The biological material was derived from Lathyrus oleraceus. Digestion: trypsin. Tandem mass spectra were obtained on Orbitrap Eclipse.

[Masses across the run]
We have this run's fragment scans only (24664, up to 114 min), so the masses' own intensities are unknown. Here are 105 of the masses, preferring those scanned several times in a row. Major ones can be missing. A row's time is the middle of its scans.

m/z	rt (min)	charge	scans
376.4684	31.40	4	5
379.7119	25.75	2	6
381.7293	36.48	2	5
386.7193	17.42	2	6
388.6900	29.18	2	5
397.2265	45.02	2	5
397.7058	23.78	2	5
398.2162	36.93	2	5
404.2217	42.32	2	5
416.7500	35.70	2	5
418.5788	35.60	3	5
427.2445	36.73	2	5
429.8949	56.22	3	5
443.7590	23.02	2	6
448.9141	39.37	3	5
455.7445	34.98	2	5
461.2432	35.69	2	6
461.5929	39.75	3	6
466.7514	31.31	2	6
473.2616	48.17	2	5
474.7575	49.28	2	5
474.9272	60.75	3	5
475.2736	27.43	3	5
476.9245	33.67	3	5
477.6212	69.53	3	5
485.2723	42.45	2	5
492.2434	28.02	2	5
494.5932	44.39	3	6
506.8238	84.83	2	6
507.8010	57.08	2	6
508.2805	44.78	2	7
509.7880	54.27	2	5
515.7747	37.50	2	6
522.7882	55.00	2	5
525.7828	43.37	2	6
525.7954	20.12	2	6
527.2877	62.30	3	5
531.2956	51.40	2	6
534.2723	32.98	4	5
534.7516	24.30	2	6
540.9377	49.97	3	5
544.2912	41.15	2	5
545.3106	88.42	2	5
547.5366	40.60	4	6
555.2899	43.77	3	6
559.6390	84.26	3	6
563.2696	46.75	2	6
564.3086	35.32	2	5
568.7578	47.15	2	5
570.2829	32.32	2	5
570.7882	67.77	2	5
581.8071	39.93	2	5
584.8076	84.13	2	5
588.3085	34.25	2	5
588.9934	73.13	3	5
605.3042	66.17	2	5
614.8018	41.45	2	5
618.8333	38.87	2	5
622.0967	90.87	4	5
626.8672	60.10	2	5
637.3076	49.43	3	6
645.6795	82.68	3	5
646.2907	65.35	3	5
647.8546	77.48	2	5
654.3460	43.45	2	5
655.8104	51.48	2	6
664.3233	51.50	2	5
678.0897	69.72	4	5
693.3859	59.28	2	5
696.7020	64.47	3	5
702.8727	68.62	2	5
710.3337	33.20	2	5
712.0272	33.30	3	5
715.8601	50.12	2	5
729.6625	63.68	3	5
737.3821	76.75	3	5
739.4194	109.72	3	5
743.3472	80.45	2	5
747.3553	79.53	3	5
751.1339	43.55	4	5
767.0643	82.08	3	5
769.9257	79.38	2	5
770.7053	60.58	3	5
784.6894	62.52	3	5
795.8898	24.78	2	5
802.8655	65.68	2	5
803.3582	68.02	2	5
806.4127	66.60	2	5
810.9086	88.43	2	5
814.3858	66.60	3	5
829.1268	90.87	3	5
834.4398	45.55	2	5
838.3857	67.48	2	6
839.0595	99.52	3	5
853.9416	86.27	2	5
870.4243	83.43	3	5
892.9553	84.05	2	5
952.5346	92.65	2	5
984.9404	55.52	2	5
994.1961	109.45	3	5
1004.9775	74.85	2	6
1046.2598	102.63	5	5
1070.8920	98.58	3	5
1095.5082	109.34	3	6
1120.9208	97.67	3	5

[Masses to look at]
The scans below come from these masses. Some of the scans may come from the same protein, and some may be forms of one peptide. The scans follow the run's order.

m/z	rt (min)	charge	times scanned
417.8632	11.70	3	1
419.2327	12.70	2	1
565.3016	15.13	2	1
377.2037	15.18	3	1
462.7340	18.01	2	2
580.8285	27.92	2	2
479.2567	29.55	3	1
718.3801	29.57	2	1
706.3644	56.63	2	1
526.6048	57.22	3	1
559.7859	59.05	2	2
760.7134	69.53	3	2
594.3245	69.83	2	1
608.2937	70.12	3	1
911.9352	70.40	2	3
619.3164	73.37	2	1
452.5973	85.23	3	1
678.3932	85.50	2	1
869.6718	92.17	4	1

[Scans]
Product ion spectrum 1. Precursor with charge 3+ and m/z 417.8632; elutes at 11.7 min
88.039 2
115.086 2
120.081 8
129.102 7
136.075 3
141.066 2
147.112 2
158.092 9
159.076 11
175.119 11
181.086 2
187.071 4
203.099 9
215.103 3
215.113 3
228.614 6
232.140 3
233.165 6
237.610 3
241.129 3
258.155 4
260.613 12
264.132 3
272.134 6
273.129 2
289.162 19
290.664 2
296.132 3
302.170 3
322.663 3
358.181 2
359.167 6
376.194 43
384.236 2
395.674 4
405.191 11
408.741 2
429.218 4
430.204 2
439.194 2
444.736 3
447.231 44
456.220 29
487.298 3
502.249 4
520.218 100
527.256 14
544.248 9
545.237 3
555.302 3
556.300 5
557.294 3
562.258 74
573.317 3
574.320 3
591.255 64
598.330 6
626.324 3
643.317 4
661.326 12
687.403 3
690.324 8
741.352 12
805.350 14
Assigned peaks: y1 +R = 175.12, y2 +G = 232.14, y3 +G = 289.16, y4 +S = 376.19, y5 +A = 447.23, y6 +D = 562.26, y7 +V = 661.33, b2 +RT = 258.16, b3 +M[Oxidation] = 405.19, b3²⁺ = 203.10, b4 +D = 520.22, b4²⁺ = 260.61, b5 +A = 591.26, b5²⁺ = 296.13, b6 +V = 690.32, b7 +D = 805.35, y1-NH3 = 158.09, y2-NH3 = 215.11, y3-NH3 = 272.13, y4-H2O = 358.18, y4-NH3 = 359.17, y5-H2O = 429.22, y5-NH3 = 430.20, y6-H2O = 544.25, y6-NH3 = 545.24, y7-H2O = 643.32, b2-NH3 = 241.13, b4-CH4SO = 456.22, b5-CH4SO = 527.26, b6-CH4SO = 626.32, b7-CH4SO = 741.35, AS-H2O internal = 141.07, AS internal = 159.08, DA internal = 187.07, VD internal = 215.10, immonium D = 88.04
First choice: RTM[Oxidation]DAVDASGGR
Match confidence: 99%

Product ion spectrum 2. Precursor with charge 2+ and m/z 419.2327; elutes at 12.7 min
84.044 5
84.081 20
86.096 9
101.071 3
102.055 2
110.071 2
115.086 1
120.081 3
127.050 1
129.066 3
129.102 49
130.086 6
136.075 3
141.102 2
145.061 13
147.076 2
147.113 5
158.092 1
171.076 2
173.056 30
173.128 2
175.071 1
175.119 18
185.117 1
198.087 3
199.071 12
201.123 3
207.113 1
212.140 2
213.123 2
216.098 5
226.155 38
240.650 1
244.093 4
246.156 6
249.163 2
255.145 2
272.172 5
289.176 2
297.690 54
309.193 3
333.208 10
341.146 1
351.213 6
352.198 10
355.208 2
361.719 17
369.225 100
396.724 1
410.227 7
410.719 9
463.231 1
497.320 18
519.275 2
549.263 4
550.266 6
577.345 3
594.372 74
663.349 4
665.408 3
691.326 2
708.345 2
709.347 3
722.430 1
Assigned peaks: y1 +R = 175.12, y2 +P = 272.17, y3 +P = 369.23, y4 +K = 497.32, y4²⁺ = 249.16, y5 +P = 594.37, y5²⁺ = 297.69, b2 +[Acetyl]-NS = 244.09, b3 +P = 341.15, b6 +KPP = 663.35, y1-NH3 = 158.09, y2-NH3 = 255.15, y3-H2O = 351.21, y3-NH3 = 352.20, y4-NH3²⁺ = 240.65, y5-NH3 = 577.35, y5-NH3²⁺ = 289.18, b5-NH3 = 549.26, a1 = 129.07, a2 = 216.10, parent-H2O²⁺ = 410.23, parent-NH3²⁺ = 410.72, PK internal = 226.16, immonium K-NH3 = 84.08
First choice: [Acetyl]-NSPKPPR
Match confidence: 75%
Other contenders: other 25%

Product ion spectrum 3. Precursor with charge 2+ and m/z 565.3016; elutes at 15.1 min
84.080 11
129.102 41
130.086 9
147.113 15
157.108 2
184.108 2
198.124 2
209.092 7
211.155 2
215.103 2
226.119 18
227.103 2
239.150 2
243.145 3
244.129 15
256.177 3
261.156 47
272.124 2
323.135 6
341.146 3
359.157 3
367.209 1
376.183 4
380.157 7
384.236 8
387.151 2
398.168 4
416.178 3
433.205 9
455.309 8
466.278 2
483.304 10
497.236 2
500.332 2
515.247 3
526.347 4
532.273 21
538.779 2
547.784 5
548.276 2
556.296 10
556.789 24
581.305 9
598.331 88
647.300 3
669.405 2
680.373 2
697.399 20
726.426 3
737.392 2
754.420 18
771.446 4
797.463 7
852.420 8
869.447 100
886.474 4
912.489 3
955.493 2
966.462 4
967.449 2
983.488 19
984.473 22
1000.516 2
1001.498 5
Assigned peaks: y1 +K = 147.11, y2 +N = 261.16, y3 +D = 376.18, y4 +G = 433.21, y5 +V = 532.27, y6 +D = 647.30, b2 +RV = 256.18, b3 +Q = 384.24, b4 +V = 483.30, b5 +D = 598.33, b6 +V = 697.40, b7 +G = 754.42, b8 +D = 869.45, b9 +N = 983.49, y1-H2O = 129.10, y1-NH3 = 130.09, y2-H2O = 243.15, y2-NH3 = 244.13, y3-NH3 = 359.16, y4-NH3 = 416.18, y5-NH3 = 515.25, y9-H2O = 955.49, b2-NH3 = 239.15, b3-NH3 = 367.21, b4-NH3 = 466.28, b5-NH3 = 581.31, b6-NH3 = 680.37, b7-NH3 = 737.39, b8-NH3 = 852.42, b9-NH3 = 966.46, a4 = 455.31, a6 = 669.41, a7 = 726.43, parent-H2O²⁺ = 556.30, parent-NH3²⁺ = 556.79, VD internal = 215.10, DVG internal = 272.12, DVGD internal = 387.15, immonium K-NH3 = 84.08
First choice: RVQVDVGDNK
Match confidence: 99%

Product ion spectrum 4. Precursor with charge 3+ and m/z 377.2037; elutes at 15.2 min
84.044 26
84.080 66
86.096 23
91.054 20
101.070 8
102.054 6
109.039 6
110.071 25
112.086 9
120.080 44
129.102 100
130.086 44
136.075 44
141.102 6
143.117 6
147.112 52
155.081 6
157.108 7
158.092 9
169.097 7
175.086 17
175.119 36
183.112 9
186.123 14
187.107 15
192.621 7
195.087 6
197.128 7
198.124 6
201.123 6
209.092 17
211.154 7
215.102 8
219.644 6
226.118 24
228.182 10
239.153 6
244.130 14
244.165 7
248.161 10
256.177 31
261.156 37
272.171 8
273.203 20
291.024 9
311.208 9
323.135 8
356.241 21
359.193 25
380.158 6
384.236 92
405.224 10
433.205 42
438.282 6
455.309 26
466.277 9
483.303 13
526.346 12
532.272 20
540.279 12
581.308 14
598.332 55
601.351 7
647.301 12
Same neutral mass as scan 3, at another charge and at about the same time. Recurring here: scan 3's b3, b4, b5, y1, y2, y4, y5 and y6.
Assigned peaks: y1 +K = 147.11, y2 +N = 261.16, y4 +GD = 433.21, y5 +V = 532.27, y6 +D = 647.30, b2 +RV = 256.18, b3 +Q = 384.24, b3²⁺ = 192.62, b4 +V = 483.30, b5 +D = 598.33, y1-H2O = 129.10, y1-NH3 = 130.09, y2-NH3 = 244.13, b2-NH3 = 239.15, b2-NH3²⁺ = 120.08, b4-NH3 = 466.28, b5-NH3 = 581.31, a2 = 228.18, a3 = 356.24, a4 = 455.31, VD-CO internal = 187.11, VD internal = 215.10, immonium Q-NH3 = 84.04, immonium K-NH3 = 84.08, immonium Q = 101.07, immonium R-NH3 = 112.09
First choice: RVQVDVGDNK
Match confidence: 99%

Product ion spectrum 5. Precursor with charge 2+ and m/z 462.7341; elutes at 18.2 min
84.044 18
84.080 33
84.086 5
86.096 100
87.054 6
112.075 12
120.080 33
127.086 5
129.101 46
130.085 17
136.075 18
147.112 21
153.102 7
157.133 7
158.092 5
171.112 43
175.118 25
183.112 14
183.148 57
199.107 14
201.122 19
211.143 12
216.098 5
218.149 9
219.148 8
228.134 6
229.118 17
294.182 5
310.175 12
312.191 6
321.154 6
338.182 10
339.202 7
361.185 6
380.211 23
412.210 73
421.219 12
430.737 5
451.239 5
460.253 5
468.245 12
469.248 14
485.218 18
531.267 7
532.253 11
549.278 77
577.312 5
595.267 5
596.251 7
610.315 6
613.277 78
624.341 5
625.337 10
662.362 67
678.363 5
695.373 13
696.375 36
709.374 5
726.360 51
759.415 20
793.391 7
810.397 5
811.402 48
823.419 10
Assigned peaks: y1 +R = 175.12, y2 +Y = 338.18, y3 +M[Oxidation] = 485.22, y4 +Q = 613.28, y5 +I = 726.36, y6 +P = 823.42, y6²⁺ = 412.21, b2 +TP = 199.11, b3 +I = 312.19, y1-NH3 = 158.09, y2-NH3 = 321.15, y3-CH4SO = 421.22, y4-CH4SO = 549.28, y4-H2O = 595.27, y4-NH3 = 596.25, y5-CH4SO = 662.36, y6-CH4SO = 759.42, y6-CH4SO²⁺ = 380.21, b3-H2O = 294.18, a2 = 171.11, parent-CH4SO²⁺ = 430.74, PIQ internal = 339.20, immonium Q-NH3 = 84.04, immonium L/I = 86.10, immonium Y = 136.08
First choice: TPIQM[Oxidation]YR
Match confidence: 99%

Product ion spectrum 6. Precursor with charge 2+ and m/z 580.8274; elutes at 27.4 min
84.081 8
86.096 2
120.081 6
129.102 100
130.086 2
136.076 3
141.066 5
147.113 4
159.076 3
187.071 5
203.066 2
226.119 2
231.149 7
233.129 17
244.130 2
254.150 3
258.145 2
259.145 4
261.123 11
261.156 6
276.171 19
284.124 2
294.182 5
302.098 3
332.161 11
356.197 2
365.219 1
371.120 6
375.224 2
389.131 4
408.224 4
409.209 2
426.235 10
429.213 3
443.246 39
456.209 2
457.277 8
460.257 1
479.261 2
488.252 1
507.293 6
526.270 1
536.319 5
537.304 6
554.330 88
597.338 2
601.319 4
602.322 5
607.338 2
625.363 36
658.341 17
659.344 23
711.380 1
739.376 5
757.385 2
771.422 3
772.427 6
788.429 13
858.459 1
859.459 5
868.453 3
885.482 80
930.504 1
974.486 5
Assigned peaks: y1 +K = 147.11, y2 +N = 261.16, y4 +PV = 457.28, y5 +P = 554.33, y6 +A = 625.36, y7 +Y = 788.43, y8 +P = 885.48, y8²⁺ = 443.25, y9²⁺ +K = 507.29, b2 +FK = 276.17, y1-H2O = 129.10, y1-NH3 = 130.09, y2-NH3 = 244.13, y5-NH3 = 537.30, y8-NH3 = 868.45, b2-NH3 = 259.15, b3-NH3 = 356.20, PY-CO internal = 233.13, PY internal = 261.12, PPV internal = 294.18, PYA internal = 332.16, APPV internal = 365.22, PPVN internal = 408.22, PYAP internal = 429.21, KPYA internal = 460.26, PYAPP internal = 526.27, immonium K-NH3 = 84.08, immonium F = 120.08, immonium Y = 136.08
First choice: FKPYAPPVNK
Match confidence: 99%
Probable co-eluting peptide: ADDSIGPEVEK (2+, m/z 580.28): b2 = 187.07, b3 = 302.10, y3 = 375.22, b4 = 389.13, y5 = 601.32, y6 = 658.34, y7 = 771.42, y8 = 858.46

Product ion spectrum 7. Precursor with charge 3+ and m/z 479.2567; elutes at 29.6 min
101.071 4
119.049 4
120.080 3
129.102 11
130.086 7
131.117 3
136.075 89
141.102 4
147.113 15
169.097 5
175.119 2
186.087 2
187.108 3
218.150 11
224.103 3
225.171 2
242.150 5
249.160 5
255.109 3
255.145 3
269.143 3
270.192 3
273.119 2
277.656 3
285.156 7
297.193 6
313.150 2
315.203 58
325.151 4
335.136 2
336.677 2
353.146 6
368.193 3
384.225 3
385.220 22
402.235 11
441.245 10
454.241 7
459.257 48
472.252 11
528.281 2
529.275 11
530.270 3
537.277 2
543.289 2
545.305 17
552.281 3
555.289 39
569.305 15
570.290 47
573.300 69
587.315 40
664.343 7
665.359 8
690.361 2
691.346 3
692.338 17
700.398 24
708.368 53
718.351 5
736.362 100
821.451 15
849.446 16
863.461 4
Assigned peaks: y1 +K = 147.11, y2 +A = 218.15, y3 +P = 315.20, y4 +S = 402.24, y5 +G = 459.26, y6 +Q = 587.32, y7 +L = 700.40, y8 +Y = 863.46, b2 +RI = 270.19, b3 +D = 385.22, b4 +S = 472.25, b5 +T = 573.30, b6 +Y = 736.36, b7 +L = 849.45, y1-H2O = 129.10, y1-NH3 = 130.09, y3-H2O = 297.19, y4-H2O = 384.23, y5-H2O = 441.25, y6-H2O = 569.31, y6-NH3 = 570.29, y6-H2O²⁺ = 285.16, b3-NH3 = 368.19, b4-H2O = 454.24, b5-H2O = 555.29, b6-H2O = 718.35, b10-H2O²⁺ = 552.28, a5 = 545.31, a6 = 708.37, a7 = 821.45, PA-CO internal = 141.10, PA internal = 169.10, QG internal = 186.09, LQ internal = 242.15, QGS-H2O internal = 255.11, QGS internal = 273.12, GSPA internal = 313.15, immonium Q = 101.07, immonium Y = 136.08
First choice: RIDSTYLQGSPAK
Match confidence: 99%

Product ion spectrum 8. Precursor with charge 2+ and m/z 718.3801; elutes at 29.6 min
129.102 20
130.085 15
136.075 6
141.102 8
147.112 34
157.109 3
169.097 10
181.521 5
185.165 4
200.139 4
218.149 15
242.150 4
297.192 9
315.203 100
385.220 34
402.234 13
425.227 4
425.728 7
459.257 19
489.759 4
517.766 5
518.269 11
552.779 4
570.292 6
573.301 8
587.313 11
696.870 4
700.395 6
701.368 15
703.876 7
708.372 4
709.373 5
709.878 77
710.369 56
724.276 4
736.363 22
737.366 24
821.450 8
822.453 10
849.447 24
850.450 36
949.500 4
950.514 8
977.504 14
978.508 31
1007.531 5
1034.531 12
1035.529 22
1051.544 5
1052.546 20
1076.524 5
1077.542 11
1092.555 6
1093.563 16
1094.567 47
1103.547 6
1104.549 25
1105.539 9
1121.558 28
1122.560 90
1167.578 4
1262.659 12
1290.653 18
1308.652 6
The same neutral mass as scan 7, in a different charge state and at about the same time. Shared peaks include scan 7's b7, y1, y2, y3, y4, y5, y6 and y7.
Assigned peaks: y1 +K = 147.11, y2 +A = 218.15, y3 +P = 315.20, y4 +S = 402.23, y5 +G = 459.26, y6 +Q = 587.31, y7 +L = 700.40, y10 +STY = 1051.54, b3 +RID = 385.22, b5 +ST = 573.30, b6 +Y = 736.36, b7 +L = 849.45, b7²⁺ = 425.23, b8 +Q = 977.50, b9 +G = 1034.53, b9²⁺ = 517.77, b10 +S = 1121.56, y1-H2O = 129.10, y1-NH3 = 130.09, y2-H2O = 200.14, y3-H2O = 297.19, y6-NH3 = 570.29, b10-H2O = 1103.55, a6 = 708.37, a7 = 821.45, a10 = 1093.56, parent-H2O²⁺ = 709.37, PA-CO internal = 141.10, PA internal = 169.10, LQ internal = 242.15, immonium Y = 136.08
First choice: RIDSTYLQGSPAK
Match confidence: 99%

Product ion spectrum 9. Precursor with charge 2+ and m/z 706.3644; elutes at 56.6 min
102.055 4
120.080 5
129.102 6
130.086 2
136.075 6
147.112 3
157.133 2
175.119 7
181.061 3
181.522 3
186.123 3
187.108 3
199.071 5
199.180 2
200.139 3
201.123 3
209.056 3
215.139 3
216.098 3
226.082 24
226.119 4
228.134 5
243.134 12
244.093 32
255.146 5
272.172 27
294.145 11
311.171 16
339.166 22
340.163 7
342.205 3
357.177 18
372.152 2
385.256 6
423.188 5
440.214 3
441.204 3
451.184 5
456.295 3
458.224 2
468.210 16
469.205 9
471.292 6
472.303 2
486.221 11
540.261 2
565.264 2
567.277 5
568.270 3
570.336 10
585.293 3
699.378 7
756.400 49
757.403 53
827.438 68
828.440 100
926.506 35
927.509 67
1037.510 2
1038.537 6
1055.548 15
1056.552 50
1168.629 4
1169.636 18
Assigned peaks: y1 +R = 175.12, y2 +P = 272.17, y3 +L = 385.26, y4 +A = 456.30, y5 +N = 570.34, y6 +E = 699.38, y7 +G = 756.40, y8 +A = 827.44, y9 +V = 926.51, y10 +E = 1055.55, y11 +L = 1168.63, b2 +EN = 244.09, b3 +L = 357.18, b4 +E = 486.22, b5 +V = 585.29, y2-NH3 = 255.15, b2-H2O = 226.08, b3-H2O = 339.17, b4-H2O = 468.21, b5-H2O = 567.28, a1 = 102.06, a2 = 216.10, a4 = 458.22, NL-CO internal = 200.14, LE-CO internal = 215.14, NL internal = 228.13, LE internal = 243.13, LEV internal = 342.21, AGEN internal = 372.15
First choice: ENLEVAGENALPR
Match confidence: 99%

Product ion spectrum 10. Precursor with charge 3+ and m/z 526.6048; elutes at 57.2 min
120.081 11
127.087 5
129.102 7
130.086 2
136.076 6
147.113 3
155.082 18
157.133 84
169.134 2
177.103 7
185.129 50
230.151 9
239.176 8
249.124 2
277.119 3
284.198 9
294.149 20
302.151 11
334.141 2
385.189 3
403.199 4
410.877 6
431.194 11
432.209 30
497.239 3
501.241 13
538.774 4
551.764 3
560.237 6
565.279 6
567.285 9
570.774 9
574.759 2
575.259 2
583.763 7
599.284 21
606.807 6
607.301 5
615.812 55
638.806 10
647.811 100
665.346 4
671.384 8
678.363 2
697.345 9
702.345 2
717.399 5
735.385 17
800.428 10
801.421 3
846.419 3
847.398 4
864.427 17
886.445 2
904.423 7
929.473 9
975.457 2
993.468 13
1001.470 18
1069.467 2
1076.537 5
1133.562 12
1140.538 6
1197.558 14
Assigned peaks: y1 +K = 147.11, y2 +M[Oxidation] = 294.15, y4 +RD = 565.28, y5 +I = 678.36, y6 +G = 735.39, y7 +E = 864.43, y8 +E = 993.47, y8²⁺ = 497.24, y9 +F = 1140.54, y9²⁺ = 570.77, y10 +G = 1197.56, y10²⁺ = 599.28, y11²⁺ +P = 647.81, y11³⁺ = 432.21, y12²⁺ +V = 697.35, b2 +AL = 185.13, b3 +V = 284.20, y1-H2O = 129.10, y1-NH3 = 130.09, y2-CH4SO = 230.15, y2-NH3 = 277.12, y6-CH4SO = 671.38, y7-CH4SO = 800.43, y7-H2O = 846.42, y7-NH3 = 847.40, y8-CH4SO = 929.47, y8-H2O = 975.46, y9-CH4SO = 1076.54, y9-CH4SO²⁺ = 538.77, y10-CH4SO = 1133.56, y10-CH4SO²⁺ = 567.29, y11-CH4SO²⁺ = 615.81, y11-H2O²⁺ = 638.81, y12-CH4SO²⁺ = 665.35, a2 = 157.13, PG-CO internal = 127.09, PG internal = 155.08, PGF internal = 302.15, GFE internal = 334.14, PGFE internal = 431.19, PGFEE internal = 560.24, immonium F = 120.08
First choice: ALVPGFEEGIRDM[Oxidation]K
Match confidence: 99%

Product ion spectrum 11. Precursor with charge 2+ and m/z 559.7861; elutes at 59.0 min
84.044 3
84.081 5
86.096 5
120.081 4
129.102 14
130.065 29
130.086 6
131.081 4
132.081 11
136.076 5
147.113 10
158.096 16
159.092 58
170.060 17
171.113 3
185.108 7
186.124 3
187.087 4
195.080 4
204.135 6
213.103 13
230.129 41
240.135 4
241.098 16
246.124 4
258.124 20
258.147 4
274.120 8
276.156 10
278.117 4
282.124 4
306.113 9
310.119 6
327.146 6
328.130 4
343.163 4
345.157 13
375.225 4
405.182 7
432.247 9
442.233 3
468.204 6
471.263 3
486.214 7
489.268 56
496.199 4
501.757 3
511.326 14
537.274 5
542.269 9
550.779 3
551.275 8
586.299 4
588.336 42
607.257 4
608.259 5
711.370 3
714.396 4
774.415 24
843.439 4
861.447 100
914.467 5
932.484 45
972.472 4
Assigned peaks: y1 +K = 147.11, y2 +E = 276.16, y3 +V = 375.23, y4 +G = 432.25, y5 +G = 489.27, y6 +V = 588.34, y7 +W = 774.42, y8 +S = 861.45, y9 +A = 932.48, b2 +WA = 258.12, b3 +S = 345.16, y1-H2O = 129.10, y1-NH3 = 130.09, y2-H2O = 258.15, y8-H2O = 843.44, y9-H2O = 914.47, b3-H2O = 327.15, a2 = 230.13, parent-H2O²⁺ = 550.78, parent-NH3²⁺ = 551.28, SW-CO internal = 246.12, SW internal = 274.12, GGVE internal = 343.16, immonium E-H2O = 84.04, immonium K-NH3 = 84.08, immonium W = 159.09
First choice: WASWVGGVEK
Match confidence: 99%

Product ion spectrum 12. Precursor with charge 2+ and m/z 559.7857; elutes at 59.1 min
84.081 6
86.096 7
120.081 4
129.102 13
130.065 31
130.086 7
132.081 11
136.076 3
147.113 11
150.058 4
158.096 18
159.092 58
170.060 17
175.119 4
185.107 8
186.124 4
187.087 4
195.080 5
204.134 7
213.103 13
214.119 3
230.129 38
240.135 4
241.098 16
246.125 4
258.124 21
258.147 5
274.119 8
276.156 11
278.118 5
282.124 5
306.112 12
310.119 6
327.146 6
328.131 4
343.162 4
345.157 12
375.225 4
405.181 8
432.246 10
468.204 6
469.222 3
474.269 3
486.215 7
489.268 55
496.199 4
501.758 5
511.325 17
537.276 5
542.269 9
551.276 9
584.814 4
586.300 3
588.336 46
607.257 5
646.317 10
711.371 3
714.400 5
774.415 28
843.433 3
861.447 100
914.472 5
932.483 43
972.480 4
The same precursor as scan 11 and at about the same time. Shared peaks include that scan's y2, y3, y4, y5, y6, y7, y8 and y9.
Assigned peaks: y1 +K = 147.11, y2 +E = 276.16, y3 +V = 375.23, y4 +G = 432.25, y5 +G = 489.27, y6 +V = 588.34, y7 +W = 774.42, y8 +S = 861.45, y9 +A = 932.48, b2 +WA = 258.12, b3 +S = 345.16, y1-H2O = 129.10, y1-NH3 = 130.09, y2-H2O = 258.15, y8-H2O = 843.43, y9-H2O = 914.47, b3-H2O = 327.15, a2 = 230.13, parent-NH3²⁺ = 551.28, VGG internal = 214.12, SW-CO internal = 246.13, SW internal = 274.12, GGVE internal = 343.16, immonium K-NH3 = 84.08, immonium W = 159.09
First choice: WASWVGGVEK
Match confidence: 99%

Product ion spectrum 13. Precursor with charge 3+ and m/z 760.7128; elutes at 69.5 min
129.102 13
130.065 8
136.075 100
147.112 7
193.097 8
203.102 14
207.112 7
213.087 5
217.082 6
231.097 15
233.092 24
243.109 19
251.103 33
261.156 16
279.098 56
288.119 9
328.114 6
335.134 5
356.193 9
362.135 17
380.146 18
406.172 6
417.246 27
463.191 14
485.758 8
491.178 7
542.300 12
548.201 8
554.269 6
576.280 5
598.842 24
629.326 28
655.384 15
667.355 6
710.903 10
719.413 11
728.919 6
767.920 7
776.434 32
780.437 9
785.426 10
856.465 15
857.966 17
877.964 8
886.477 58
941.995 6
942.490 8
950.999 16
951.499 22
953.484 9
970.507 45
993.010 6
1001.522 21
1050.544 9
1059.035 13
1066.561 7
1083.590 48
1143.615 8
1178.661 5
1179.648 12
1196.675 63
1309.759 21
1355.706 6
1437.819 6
Assigned peaks: y1 +K = 147.11, y2 +N = 261.16, y4 +GV = 417.25, y6 +PN[Deamidated] = 629.33, y7 +R = 785.43, y8 +A = 856.47, y9 +N = 970.51, y9²⁺ = 485.76, y10 +L = 1083.59, y10²⁺ = 542.30, y11 +L = 1196.68, y11²⁺ = 598.84, y12 +I = 1309.76, y12²⁺ = 655.38, y13 +Q = 1437.82, y13²⁺ = 719.41, y14²⁺ +N = 776.43, y15²⁺ +Y = 857.97, y16²⁺ +G = 886.48, y17²⁺ +E = 951.00, y18²⁺ +T = 1001.52, y19²⁺ +D = 1059.04, b2 +YD = 279.10, b3 +T = 380.15, y1-H2O = 129.10, y9-NH3 = 953.48, y10-NH3 = 1066.56, y11-NH3 = 1179.65, y13-NH3²⁺ = 710.90, y14-NH3²⁺ = 767.92, y16-NH3²⁺ = 877.96, y17-H2O²⁺ = 942.00, y17-NH3²⁺ = 942.49, y18-NH3²⁺ = 993.01, b3-H2O = 362.14, b4-H2O = 491.18, b5-H2O = 548.20, a2 = 251.10, TE-CO internal = 203.10, PN[Deamidated] internal = 213.09, DT internal = 217.08, TE internal = 231.10, NQ internal = 243.11, TEG internal = 288.12, GYN internal = 335.13, NQI internal = 356.19, YNQ internal = 406.17, GYNQ internal = 463.19, immonium Y = 136.08, y17²⁺ iso1 = 951.50
First choice: YDTEGYNQILLNARPN[Deamidated]GVNK
Match confidence: 98%

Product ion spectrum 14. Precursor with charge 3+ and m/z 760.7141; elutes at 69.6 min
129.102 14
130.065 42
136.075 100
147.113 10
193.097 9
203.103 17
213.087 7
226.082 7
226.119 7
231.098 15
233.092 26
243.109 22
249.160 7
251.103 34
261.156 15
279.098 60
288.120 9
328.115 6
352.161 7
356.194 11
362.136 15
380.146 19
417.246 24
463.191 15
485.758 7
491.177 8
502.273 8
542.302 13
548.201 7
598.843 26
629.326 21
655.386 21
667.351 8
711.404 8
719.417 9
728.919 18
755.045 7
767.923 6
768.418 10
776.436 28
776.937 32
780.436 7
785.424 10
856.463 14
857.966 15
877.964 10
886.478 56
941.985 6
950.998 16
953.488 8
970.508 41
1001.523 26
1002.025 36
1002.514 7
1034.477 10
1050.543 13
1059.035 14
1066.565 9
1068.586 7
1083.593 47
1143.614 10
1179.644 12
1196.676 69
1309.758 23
The same precursor as scan 13 and at about the same time. Recurring here: scan 13's y12²⁺, y13²⁺, y14²⁺, y15²⁺, y16²⁺, y17²⁺, y18²⁺ and y19²⁺.
Assigned peaks: y1 +K = 147.11, y2 +N = 261.16, y4 +GV = 417.25, y6 +PN[Deamidated] = 629.33, y7 +R = 785.42, y8 +A = 856.46, y9 +N = 970.51, y9²⁺ = 485.76, y10 +L = 1083.59, y10²⁺ = 542.30, y11 +L = 1196.68, y11²⁺ = 598.84, y12 +I = 1309.76, y12²⁺ = 655.39, y13²⁺ +Q = 719.42, y14²⁺ +N = 776.44, y15²⁺ +Y = 857.97, y16²⁺ +G = 886.48, y17²⁺ +E = 951.00, y18²⁺ +T = 1001.52, y19²⁺ +D = 1059.04, b2 +YD = 279.10, b3 +T = 380.15, y1-H2O = 129.10, y9-NH3 = 953.49, y10-NH3 = 1066.57, y11-NH3 = 1179.64, y14-NH3²⁺ = 767.92, y16-NH3²⁺ = 877.96, y17-H2O²⁺ = 941.99, b3-H2O = 362.14, b4-H2O = 491.18, b5-H2O = 548.20, a2 = 251.10, parent-NH3³⁺ = 755.05, TE-CO internal = 203.10, PN[Deamidated] internal = 213.09, TE internal = 231.10, NQ internal = 243.11, TEG internal = 288.12, NQI internal = 356.19, GYNQ internal = 463.19, immonium Y = 136.08, y14²⁺ iso1 = 776.94, y18²⁺ iso1 = 1002.03
First choice: YDTEGYNQILLNARPN[Deamidated]GVNK
Match confidence: 98%

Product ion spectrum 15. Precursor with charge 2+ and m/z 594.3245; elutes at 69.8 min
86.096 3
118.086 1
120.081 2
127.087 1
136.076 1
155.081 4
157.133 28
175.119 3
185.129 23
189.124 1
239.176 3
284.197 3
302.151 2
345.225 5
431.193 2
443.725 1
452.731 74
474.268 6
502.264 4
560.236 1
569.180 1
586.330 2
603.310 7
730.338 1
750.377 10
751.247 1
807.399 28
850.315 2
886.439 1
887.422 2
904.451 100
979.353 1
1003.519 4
Relative to scan 10, the neutral mass is about 390.16 Da lighter. Shared peaks include that scan's b2 and b3. Moved by the same mass: scan 10's y4 to 175.12 (y1 here), y6 to 345.23 (y3 here), y7 to 474.27 (y4 here), y8 to 603.31 (y5 here), y9 to 750.38 (y6 here).
Assigned peaks: y1 +R = 175.12, y3 +GI = 345.23, y4 +E = 474.27, y5 +E = 603.31, y6 +F = 750.38, y7 +G = 807.40, y8 +P = 904.45, y8²⁺ = 452.73, y9 +V = 1003.52, y9²⁺ = 502.26, b2 +AL = 185.13, b3 +V = 284.20, y8-H2O = 886.44, y8-NH3 = 887.42, y8-H2O²⁺ = 443.73, a2 = 157.13, PG-CO internal = 127.09, PG internal = 155.08, PGF internal = 302.15, PGFE internal = 431.19, PGFEE internal = 560.24, immonium L/I = 86.10, immonium F = 120.08
First choice: ALVPGFEEGIR
Match confidence: 99%

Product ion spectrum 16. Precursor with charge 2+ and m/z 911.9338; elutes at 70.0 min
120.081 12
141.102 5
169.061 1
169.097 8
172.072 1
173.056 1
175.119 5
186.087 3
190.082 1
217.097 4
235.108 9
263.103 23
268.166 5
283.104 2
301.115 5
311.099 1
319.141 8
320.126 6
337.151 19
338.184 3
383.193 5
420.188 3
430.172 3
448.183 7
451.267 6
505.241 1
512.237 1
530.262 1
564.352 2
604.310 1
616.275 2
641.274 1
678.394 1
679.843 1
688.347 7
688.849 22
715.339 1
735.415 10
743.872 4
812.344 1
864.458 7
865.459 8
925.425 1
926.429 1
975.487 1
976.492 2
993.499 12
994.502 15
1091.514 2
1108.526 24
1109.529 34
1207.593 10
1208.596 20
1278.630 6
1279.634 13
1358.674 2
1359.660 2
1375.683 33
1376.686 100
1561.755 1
Assigned peaks: y1 +R = 175.12, y2 +Y = 338.18, y3 +L = 451.27, y4 +I = 564.35, y5 +N = 678.39, y6 +G = 735.42, y7 +E = 864.46, y8 +E = 993.50, y9 +D = 1108.53, y10 +V = 1207.59, y10²⁺ = 604.31, y11 +A = 1278.63, y12 +P = 1375.68, y12²⁺ = 688.35, b2 +FD = 263.10, b3 +G = 320.13, b4 +Q = 448.18, b6 +PA = 616.28, b7 +V = 715.34, y8-H2O = 975.49, y9-NH3 = 1091.51, y12-NH3 = 1358.67, y13-NH3²⁺ = 743.87, b4-H2O = 430.17, a2 = 235.11, a4 = 420.19, PA-CO internal = 141.10, PA internal = 169.10, GN internal = 172.07, DG internal = 173.06, GQ internal = 186.09, PAV internal = 268.17, DGQ internal = 301.12, PAVD internal = 383.19, PAVDE internal = 512.24, PAVDEE internal = 641.27, immonium F = 120.08, y7 iso1 = 865.46, y8 iso1 = 994.50
First choice: FDGQPAVDEEGNILYR
Match confidence: 99%

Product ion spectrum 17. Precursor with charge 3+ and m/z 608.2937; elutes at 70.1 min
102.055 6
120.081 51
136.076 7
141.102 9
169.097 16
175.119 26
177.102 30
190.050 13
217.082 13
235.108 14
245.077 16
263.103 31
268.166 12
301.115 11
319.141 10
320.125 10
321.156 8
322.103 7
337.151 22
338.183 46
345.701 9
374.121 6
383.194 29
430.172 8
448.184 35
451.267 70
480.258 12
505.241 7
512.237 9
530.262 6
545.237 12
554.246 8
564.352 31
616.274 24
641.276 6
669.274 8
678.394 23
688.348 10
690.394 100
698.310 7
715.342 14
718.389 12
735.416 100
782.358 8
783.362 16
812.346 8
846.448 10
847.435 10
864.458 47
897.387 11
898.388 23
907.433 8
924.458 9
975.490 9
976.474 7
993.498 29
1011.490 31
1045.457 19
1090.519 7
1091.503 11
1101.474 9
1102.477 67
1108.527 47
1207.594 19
The same neutral mass as scan 16, at another charge and at about the same time. The peaks in common include scan 16's y4, y5, y6, y7, y8, y9, y10 and y12²⁺.
Assigned peaks: y1 +R = 175.12, y2 +Y = 338.18, y3 +L = 451.27, y4 +I = 564.35, y5 +N = 678.39, y6 +G = 735.42, y7 +E = 864.46, y8 +E = 993.50, y9 +D = 1108.53, y10 +V = 1207.59, y12²⁺ +PA = 688.35, b2 +FD = 263.10, b3 +G = 320.13, b4 +Q = 448.18, b5 +P = 545.24, b6 +A = 616.27, b7 +V = 715.34, y2-NH3 = 321.16, y6-NH3 = 718.39, y7-H2O = 846.45, y7-NH3 = 847.44, y8-H2O = 975.49, y8-NH3 = 976.47, y9-H2O = 1090.52, y9-NH3 = 1091.50, b4-H2O = 430.17, b7-NH3 = 698.31, a2 = 235.11, PA-CO internal = 141.10, PA internal = 169.10, DE-CO internal = 217.08, DE internal = 245.08, PAV internal = 268.17, DGQ internal = 301.12, DEE internal = 374.12, PAVD internal = 383.19, PAVDE internal = 512.24, PAVDEE internal = 641.28, immonium E = 102.06, immonium F = 120.08, immonium Y = 136.08
First choice: FDGQPAVDEEGNILYR
Match confidence: 99%
Probable co-eluting peptide: IGFDLDYDEK (2+, m/z 607.78): y4 = 554.25, y5 = 669.27, y6 = 782.36, y7 = 897.39, y9 = 1101.47

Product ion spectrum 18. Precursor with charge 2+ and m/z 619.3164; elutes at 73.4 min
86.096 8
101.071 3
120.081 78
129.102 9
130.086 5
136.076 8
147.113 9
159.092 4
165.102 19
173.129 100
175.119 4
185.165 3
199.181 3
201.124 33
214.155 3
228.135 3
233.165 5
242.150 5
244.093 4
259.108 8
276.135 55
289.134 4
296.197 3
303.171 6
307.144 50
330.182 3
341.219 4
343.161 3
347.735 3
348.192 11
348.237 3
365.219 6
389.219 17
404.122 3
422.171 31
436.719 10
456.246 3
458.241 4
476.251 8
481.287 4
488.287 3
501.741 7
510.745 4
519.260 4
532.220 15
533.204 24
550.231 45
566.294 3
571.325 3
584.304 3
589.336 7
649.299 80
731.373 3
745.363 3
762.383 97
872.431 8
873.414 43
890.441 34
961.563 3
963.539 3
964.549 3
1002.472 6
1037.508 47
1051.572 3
Assigned peaks: y1 +K = 147.11, y2 +C[Carbamidomethyl] = 307.14, y3 +D = 422.17, y4 +Q = 550.23, y5 +V = 649.30, y6 +L = 762.38, y7 +Q = 890.44, y8 +F = 1037.51, y8²⁺ = 519.26, b2 +SL = 201.12, b3 +F = 348.19, b4 +Q = 476.25, b5 +L = 589.34, y1-H2O = 129.10, y1-NH3 = 130.09, y2-H2O = 289.13, y4-H2O = 532.22, y4-NH3 = 533.20, y6-NH3 = 745.36, y7-H2O = 872.43, y7-NH3 = 873.41, y7-H2O²⁺ = 436.72, y8-NH3²⁺ = 510.75, b3-H2O = 330.18, b4-H2O = 458.24, b5-H2O = 571.33, a2 = 173.13, QL-CO internal = 214.16, VQ internal = 228.14, QL internal = 242.15, QD internal = 244.09, FQ internal = 276.14, QLV internal = 341.22, VQD internal = 343.16, LFQ internal = 389.22, QDC[Carbamidomethyl] internal = 404.12, LVQD internal = 456.25, FQLV internal = 488.29, immonium L/I = 86.10, immonium Q = 101.07, immonium F = 120.08
First choice: SLFQLVQDC[Carbamidomethyl]K
Match confidence: 99%

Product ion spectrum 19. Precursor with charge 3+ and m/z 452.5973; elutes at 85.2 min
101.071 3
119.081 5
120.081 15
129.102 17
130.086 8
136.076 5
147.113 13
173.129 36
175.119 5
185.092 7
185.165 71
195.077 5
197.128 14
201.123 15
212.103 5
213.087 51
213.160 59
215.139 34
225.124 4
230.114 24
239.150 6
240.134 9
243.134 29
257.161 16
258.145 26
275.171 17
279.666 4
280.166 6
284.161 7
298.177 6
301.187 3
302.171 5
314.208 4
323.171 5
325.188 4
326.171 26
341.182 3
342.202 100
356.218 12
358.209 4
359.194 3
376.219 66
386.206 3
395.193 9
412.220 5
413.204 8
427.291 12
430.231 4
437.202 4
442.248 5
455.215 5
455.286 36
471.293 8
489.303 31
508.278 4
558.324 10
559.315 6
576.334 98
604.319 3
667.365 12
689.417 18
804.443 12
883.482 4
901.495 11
Assigned peaks: y1 +K = 147.11, y2 +Q = 275.17, y3 +T = 376.22, y4 +L = 489.30, y5 +S = 576.33, y6 +I = 689.42, y7 +D = 804.44, y8 +P = 901.50, b2 +VL = 213.16, b3 +E = 342.20, b4 +L = 455.29, b6 +PD = 667.37, y1-H2O = 129.10, y1-NH3 = 130.09, y2-H2O = 257.16, y2-NH3 = 258.15, y3-H2O = 358.21, y3-NH3 = 359.19, y4-H2O = 471.29, y5-H2O = 558.32, y5-H2O²⁺ = 279.67, y8-H2O = 883.48, y8-H2O²⁺ = 442.25, a2 = 185.17, a3 = 314.21, a4 = 427.29, IS-CO internal = 173.13, PD-CO internal = 185.09, LT-H2O internal = 197.13, IS internal = 201.12, TQ-H2O internal = 212.10, PD internal = 213.09, LT internal = 215.14, LE-H2O internal = 225.12, TQ internal = 230.11, LE internal = 243.13, SLT-H2O internal = 284.16, SLT internal = 302.17, LPD internal = 326.17, LEL internal = 356.22, PDIS internal = 413.20, SLTQ internal = 430.23, ELPD internal = 455.22, immonium Q = 101.07
First choice: VLELPDISLTQK
Match confidence: 99%

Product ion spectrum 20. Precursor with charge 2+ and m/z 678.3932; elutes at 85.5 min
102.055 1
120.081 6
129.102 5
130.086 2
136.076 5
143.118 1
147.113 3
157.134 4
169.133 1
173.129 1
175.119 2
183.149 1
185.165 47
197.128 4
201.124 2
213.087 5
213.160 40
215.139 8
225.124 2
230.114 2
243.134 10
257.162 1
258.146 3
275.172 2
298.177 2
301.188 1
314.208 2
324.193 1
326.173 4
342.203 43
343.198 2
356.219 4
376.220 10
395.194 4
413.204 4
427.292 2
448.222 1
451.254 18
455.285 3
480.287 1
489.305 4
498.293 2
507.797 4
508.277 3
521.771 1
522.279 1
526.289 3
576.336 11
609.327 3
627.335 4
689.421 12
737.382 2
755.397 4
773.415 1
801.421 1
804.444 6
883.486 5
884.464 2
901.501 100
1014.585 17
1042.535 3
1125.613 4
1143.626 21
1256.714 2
Same neutral mass as scan 19, at another charge and at about the same time. Recurring here: scan 19's y1, y2, y3, y4, y5, y6, y7 and y8.
Assigned peaks: y1 +K = 147.11, y2 +Q = 275.17, y3 +T = 376.22, y4 +L = 489.31, y5 +S = 576.34, y6 +I = 689.42, y7 +D = 804.44, y8 +P = 901.50, y8²⁺ = 451.25, y9 +L = 1014.59, y9²⁺ = 507.80, y10 +E = 1143.63, y11 +L = 1256.71, b2 +VL = 213.16, b3 +E = 342.20, b4 +L = 455.29, y1-H2O = 129.10, y1-NH3 = 130.09, y2-H2O = 257.16, y2-NH3 = 258.15, y8-H2O = 883.49, y10-H2O = 1125.61, b3-H2O = 324.19, a2 = 185.17, a3 = 314.21, a4 = 427.29, IS-CO internal = 173.13, LT-H2O internal = 197.13, IS internal = 201.12, PD internal = 213.09, LT internal = 215.14, LE-H2O internal = 225.12, TQ internal = 230.11, LE internal = 243.13, LPD internal = 326.17, LTQ internal = 343.20, LEL internal = 356.22, PDIS internal = 413.20, PDISL internal = 526.29, PDISLT internal = 627.34, immonium E = 102.06
First choice: VLELPDISLTQK
Match confidence: 99%

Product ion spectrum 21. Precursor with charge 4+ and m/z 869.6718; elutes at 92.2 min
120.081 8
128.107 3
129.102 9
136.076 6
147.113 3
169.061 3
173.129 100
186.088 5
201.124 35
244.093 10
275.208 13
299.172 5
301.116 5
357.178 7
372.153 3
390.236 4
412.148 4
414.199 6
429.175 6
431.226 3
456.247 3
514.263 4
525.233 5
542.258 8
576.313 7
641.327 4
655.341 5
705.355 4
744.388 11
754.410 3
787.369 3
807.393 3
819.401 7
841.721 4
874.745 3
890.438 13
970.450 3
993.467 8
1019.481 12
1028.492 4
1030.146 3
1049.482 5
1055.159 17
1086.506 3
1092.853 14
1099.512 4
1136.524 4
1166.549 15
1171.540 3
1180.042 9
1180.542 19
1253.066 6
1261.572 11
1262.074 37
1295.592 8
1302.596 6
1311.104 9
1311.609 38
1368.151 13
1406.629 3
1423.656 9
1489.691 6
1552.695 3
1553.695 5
Assigned peaks: y1 +K = 147.11, y2 +K = 275.21, y3 +D = 390.24, y4 +W = 576.31, y5 +E = 705.36, y6 +N = 819.40, y7 +A = 890.44, y8 +E = 1019.48, y9 +F = 1166.55, y10 +E = 1295.59, y11 +Q = 1423.66, y12 +E = 1552.70, y16²⁺ = 1028.49, y18²⁺ +TD = 1136.52, y19²⁺ +S = 1180.04, y20²⁺ +Y = 1261.57, y21²⁺ +V = 1311.10, b2 +TV = 201.12, y1-H2O = 129.10, y11-NH3 = 1406.63, y20-NH3²⁺ = 1253.07, y21-NH3²⁺ = 1302.60, a2 = 173.13, GQ internal = 186.09, QD internal = 244.09, IGQ internal = 299.17, GQD internal = 301.12, DQI internal = 357.18, QDQ internal = 372.15, IGQD internal = 414.20, GQDQ internal = 429.18, DQIV internal = 456.25, immonium F = 120.08, immonium Y = 136.08, y19²⁺ iso1 = 1180.54, y12 iso1 = 1553.70
First choice: TVIGQDQIVYSTDKDFLEQEFEANEWDKK
Match confidence: 99%

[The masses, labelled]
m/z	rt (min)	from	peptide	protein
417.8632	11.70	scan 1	RTM[Oxidation]DAVDASGGR	Iron-sulfur cluster biosynthesis family protein (A0A9D4Y1R8)
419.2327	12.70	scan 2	[Acetyl]-NSPKPPR (uncertain)	-
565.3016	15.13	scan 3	RVQVDVGDNK	Iron-sulfur cluster biosynthesis family protein (A0A9D4Y1R8)
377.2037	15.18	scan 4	RVQVDVGDNK	Iron-sulfur cluster biosynthesis family protein (A0A9D4Y1R8)
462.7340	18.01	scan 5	TPIQM[Oxidation]YR	Beta-amylase (A0A9D5AMU4)
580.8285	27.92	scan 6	FKPYAPPVNK	Rubredoxin-like domain-containing protein (A0A9D4WN23)
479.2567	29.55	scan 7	RIDSTYLQGSPAK	peptidylprolyl isomerase (A0A9D4XLM0)
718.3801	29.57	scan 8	RIDSTYLQGSPAK	peptidylprolyl isomerase (A0A9D4XLM0)
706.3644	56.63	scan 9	ENLEVAGENALPR	Beta-amylase (A0A9D5AMU4)
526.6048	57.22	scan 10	ALVPGFEEGIRDM[Oxidation]K	peptidylprolyl isomerase (A0A9D4XLM0)
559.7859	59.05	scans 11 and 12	WASWVGGVEK	Iron-sulfur cluster biosynthesis family protein (A0A9D4Y1R8)
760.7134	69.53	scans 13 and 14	YDTEGYNQILLNARPN[Deamidated]GVNK	Beta-amylase (A0A9D5AMU4)
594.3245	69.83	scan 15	ALVPGFEEGIR	peptidylprolyl isomerase (A0A9D4XLM0)
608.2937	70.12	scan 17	FDGQPAVDEEGNILYR	Iron-sulfur cluster biosynthesis family protein (A0A9D4Y1R8)
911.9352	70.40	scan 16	FDGQPAVDEEGNILYR	Iron-sulfur cluster biosynthesis family protein (A0A9D4Y1R8)
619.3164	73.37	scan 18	SLFQLVQDC[Carbamidomethyl]K	Beta-amylase (A0A9D5AMU4)
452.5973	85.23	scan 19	VLELPDISLTQK	Iron-sulfur cluster biosynthesis family protein (A0A9D4Y1R8)
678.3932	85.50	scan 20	VLELPDISLTQK	Iron-sulfur cluster biosynthesis family protein (A0A9D4Y1R8)
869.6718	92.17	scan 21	TVIGQDQIVYSTDKDFLEQEFEANEWDKK	Iron-sulfur cluster biosynthesis family protein (A0A9D4Y1R8)

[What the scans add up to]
- Scans 1, 3, 4, 11, 12, 16, 17, 19, 20 and 21: 6 peptides of Iron-sulfur cluster biosynthesis family protein (KIW84_035019, A0A9D4Y1R8). These scans cover residues 77-88, 231-240, 311-326, 348-357, 454-465 and 476-504 of its 512 residues.
- Scans 5, 9, 13, 14 and 18: 4 peptides of Beta-amylase (KIW84_057397, A0A9D5AMU4). These scans cover residues 146-155, 221-227 and 453-485 of its 596 residues.
- Scans 7, 8, 10 and 15: 3 peptides of peptidylprolyl isomerase (KIW84_046351, A0A9D4XLM0). These scans cover residues 167-179 and 186-199 of its 254 residues.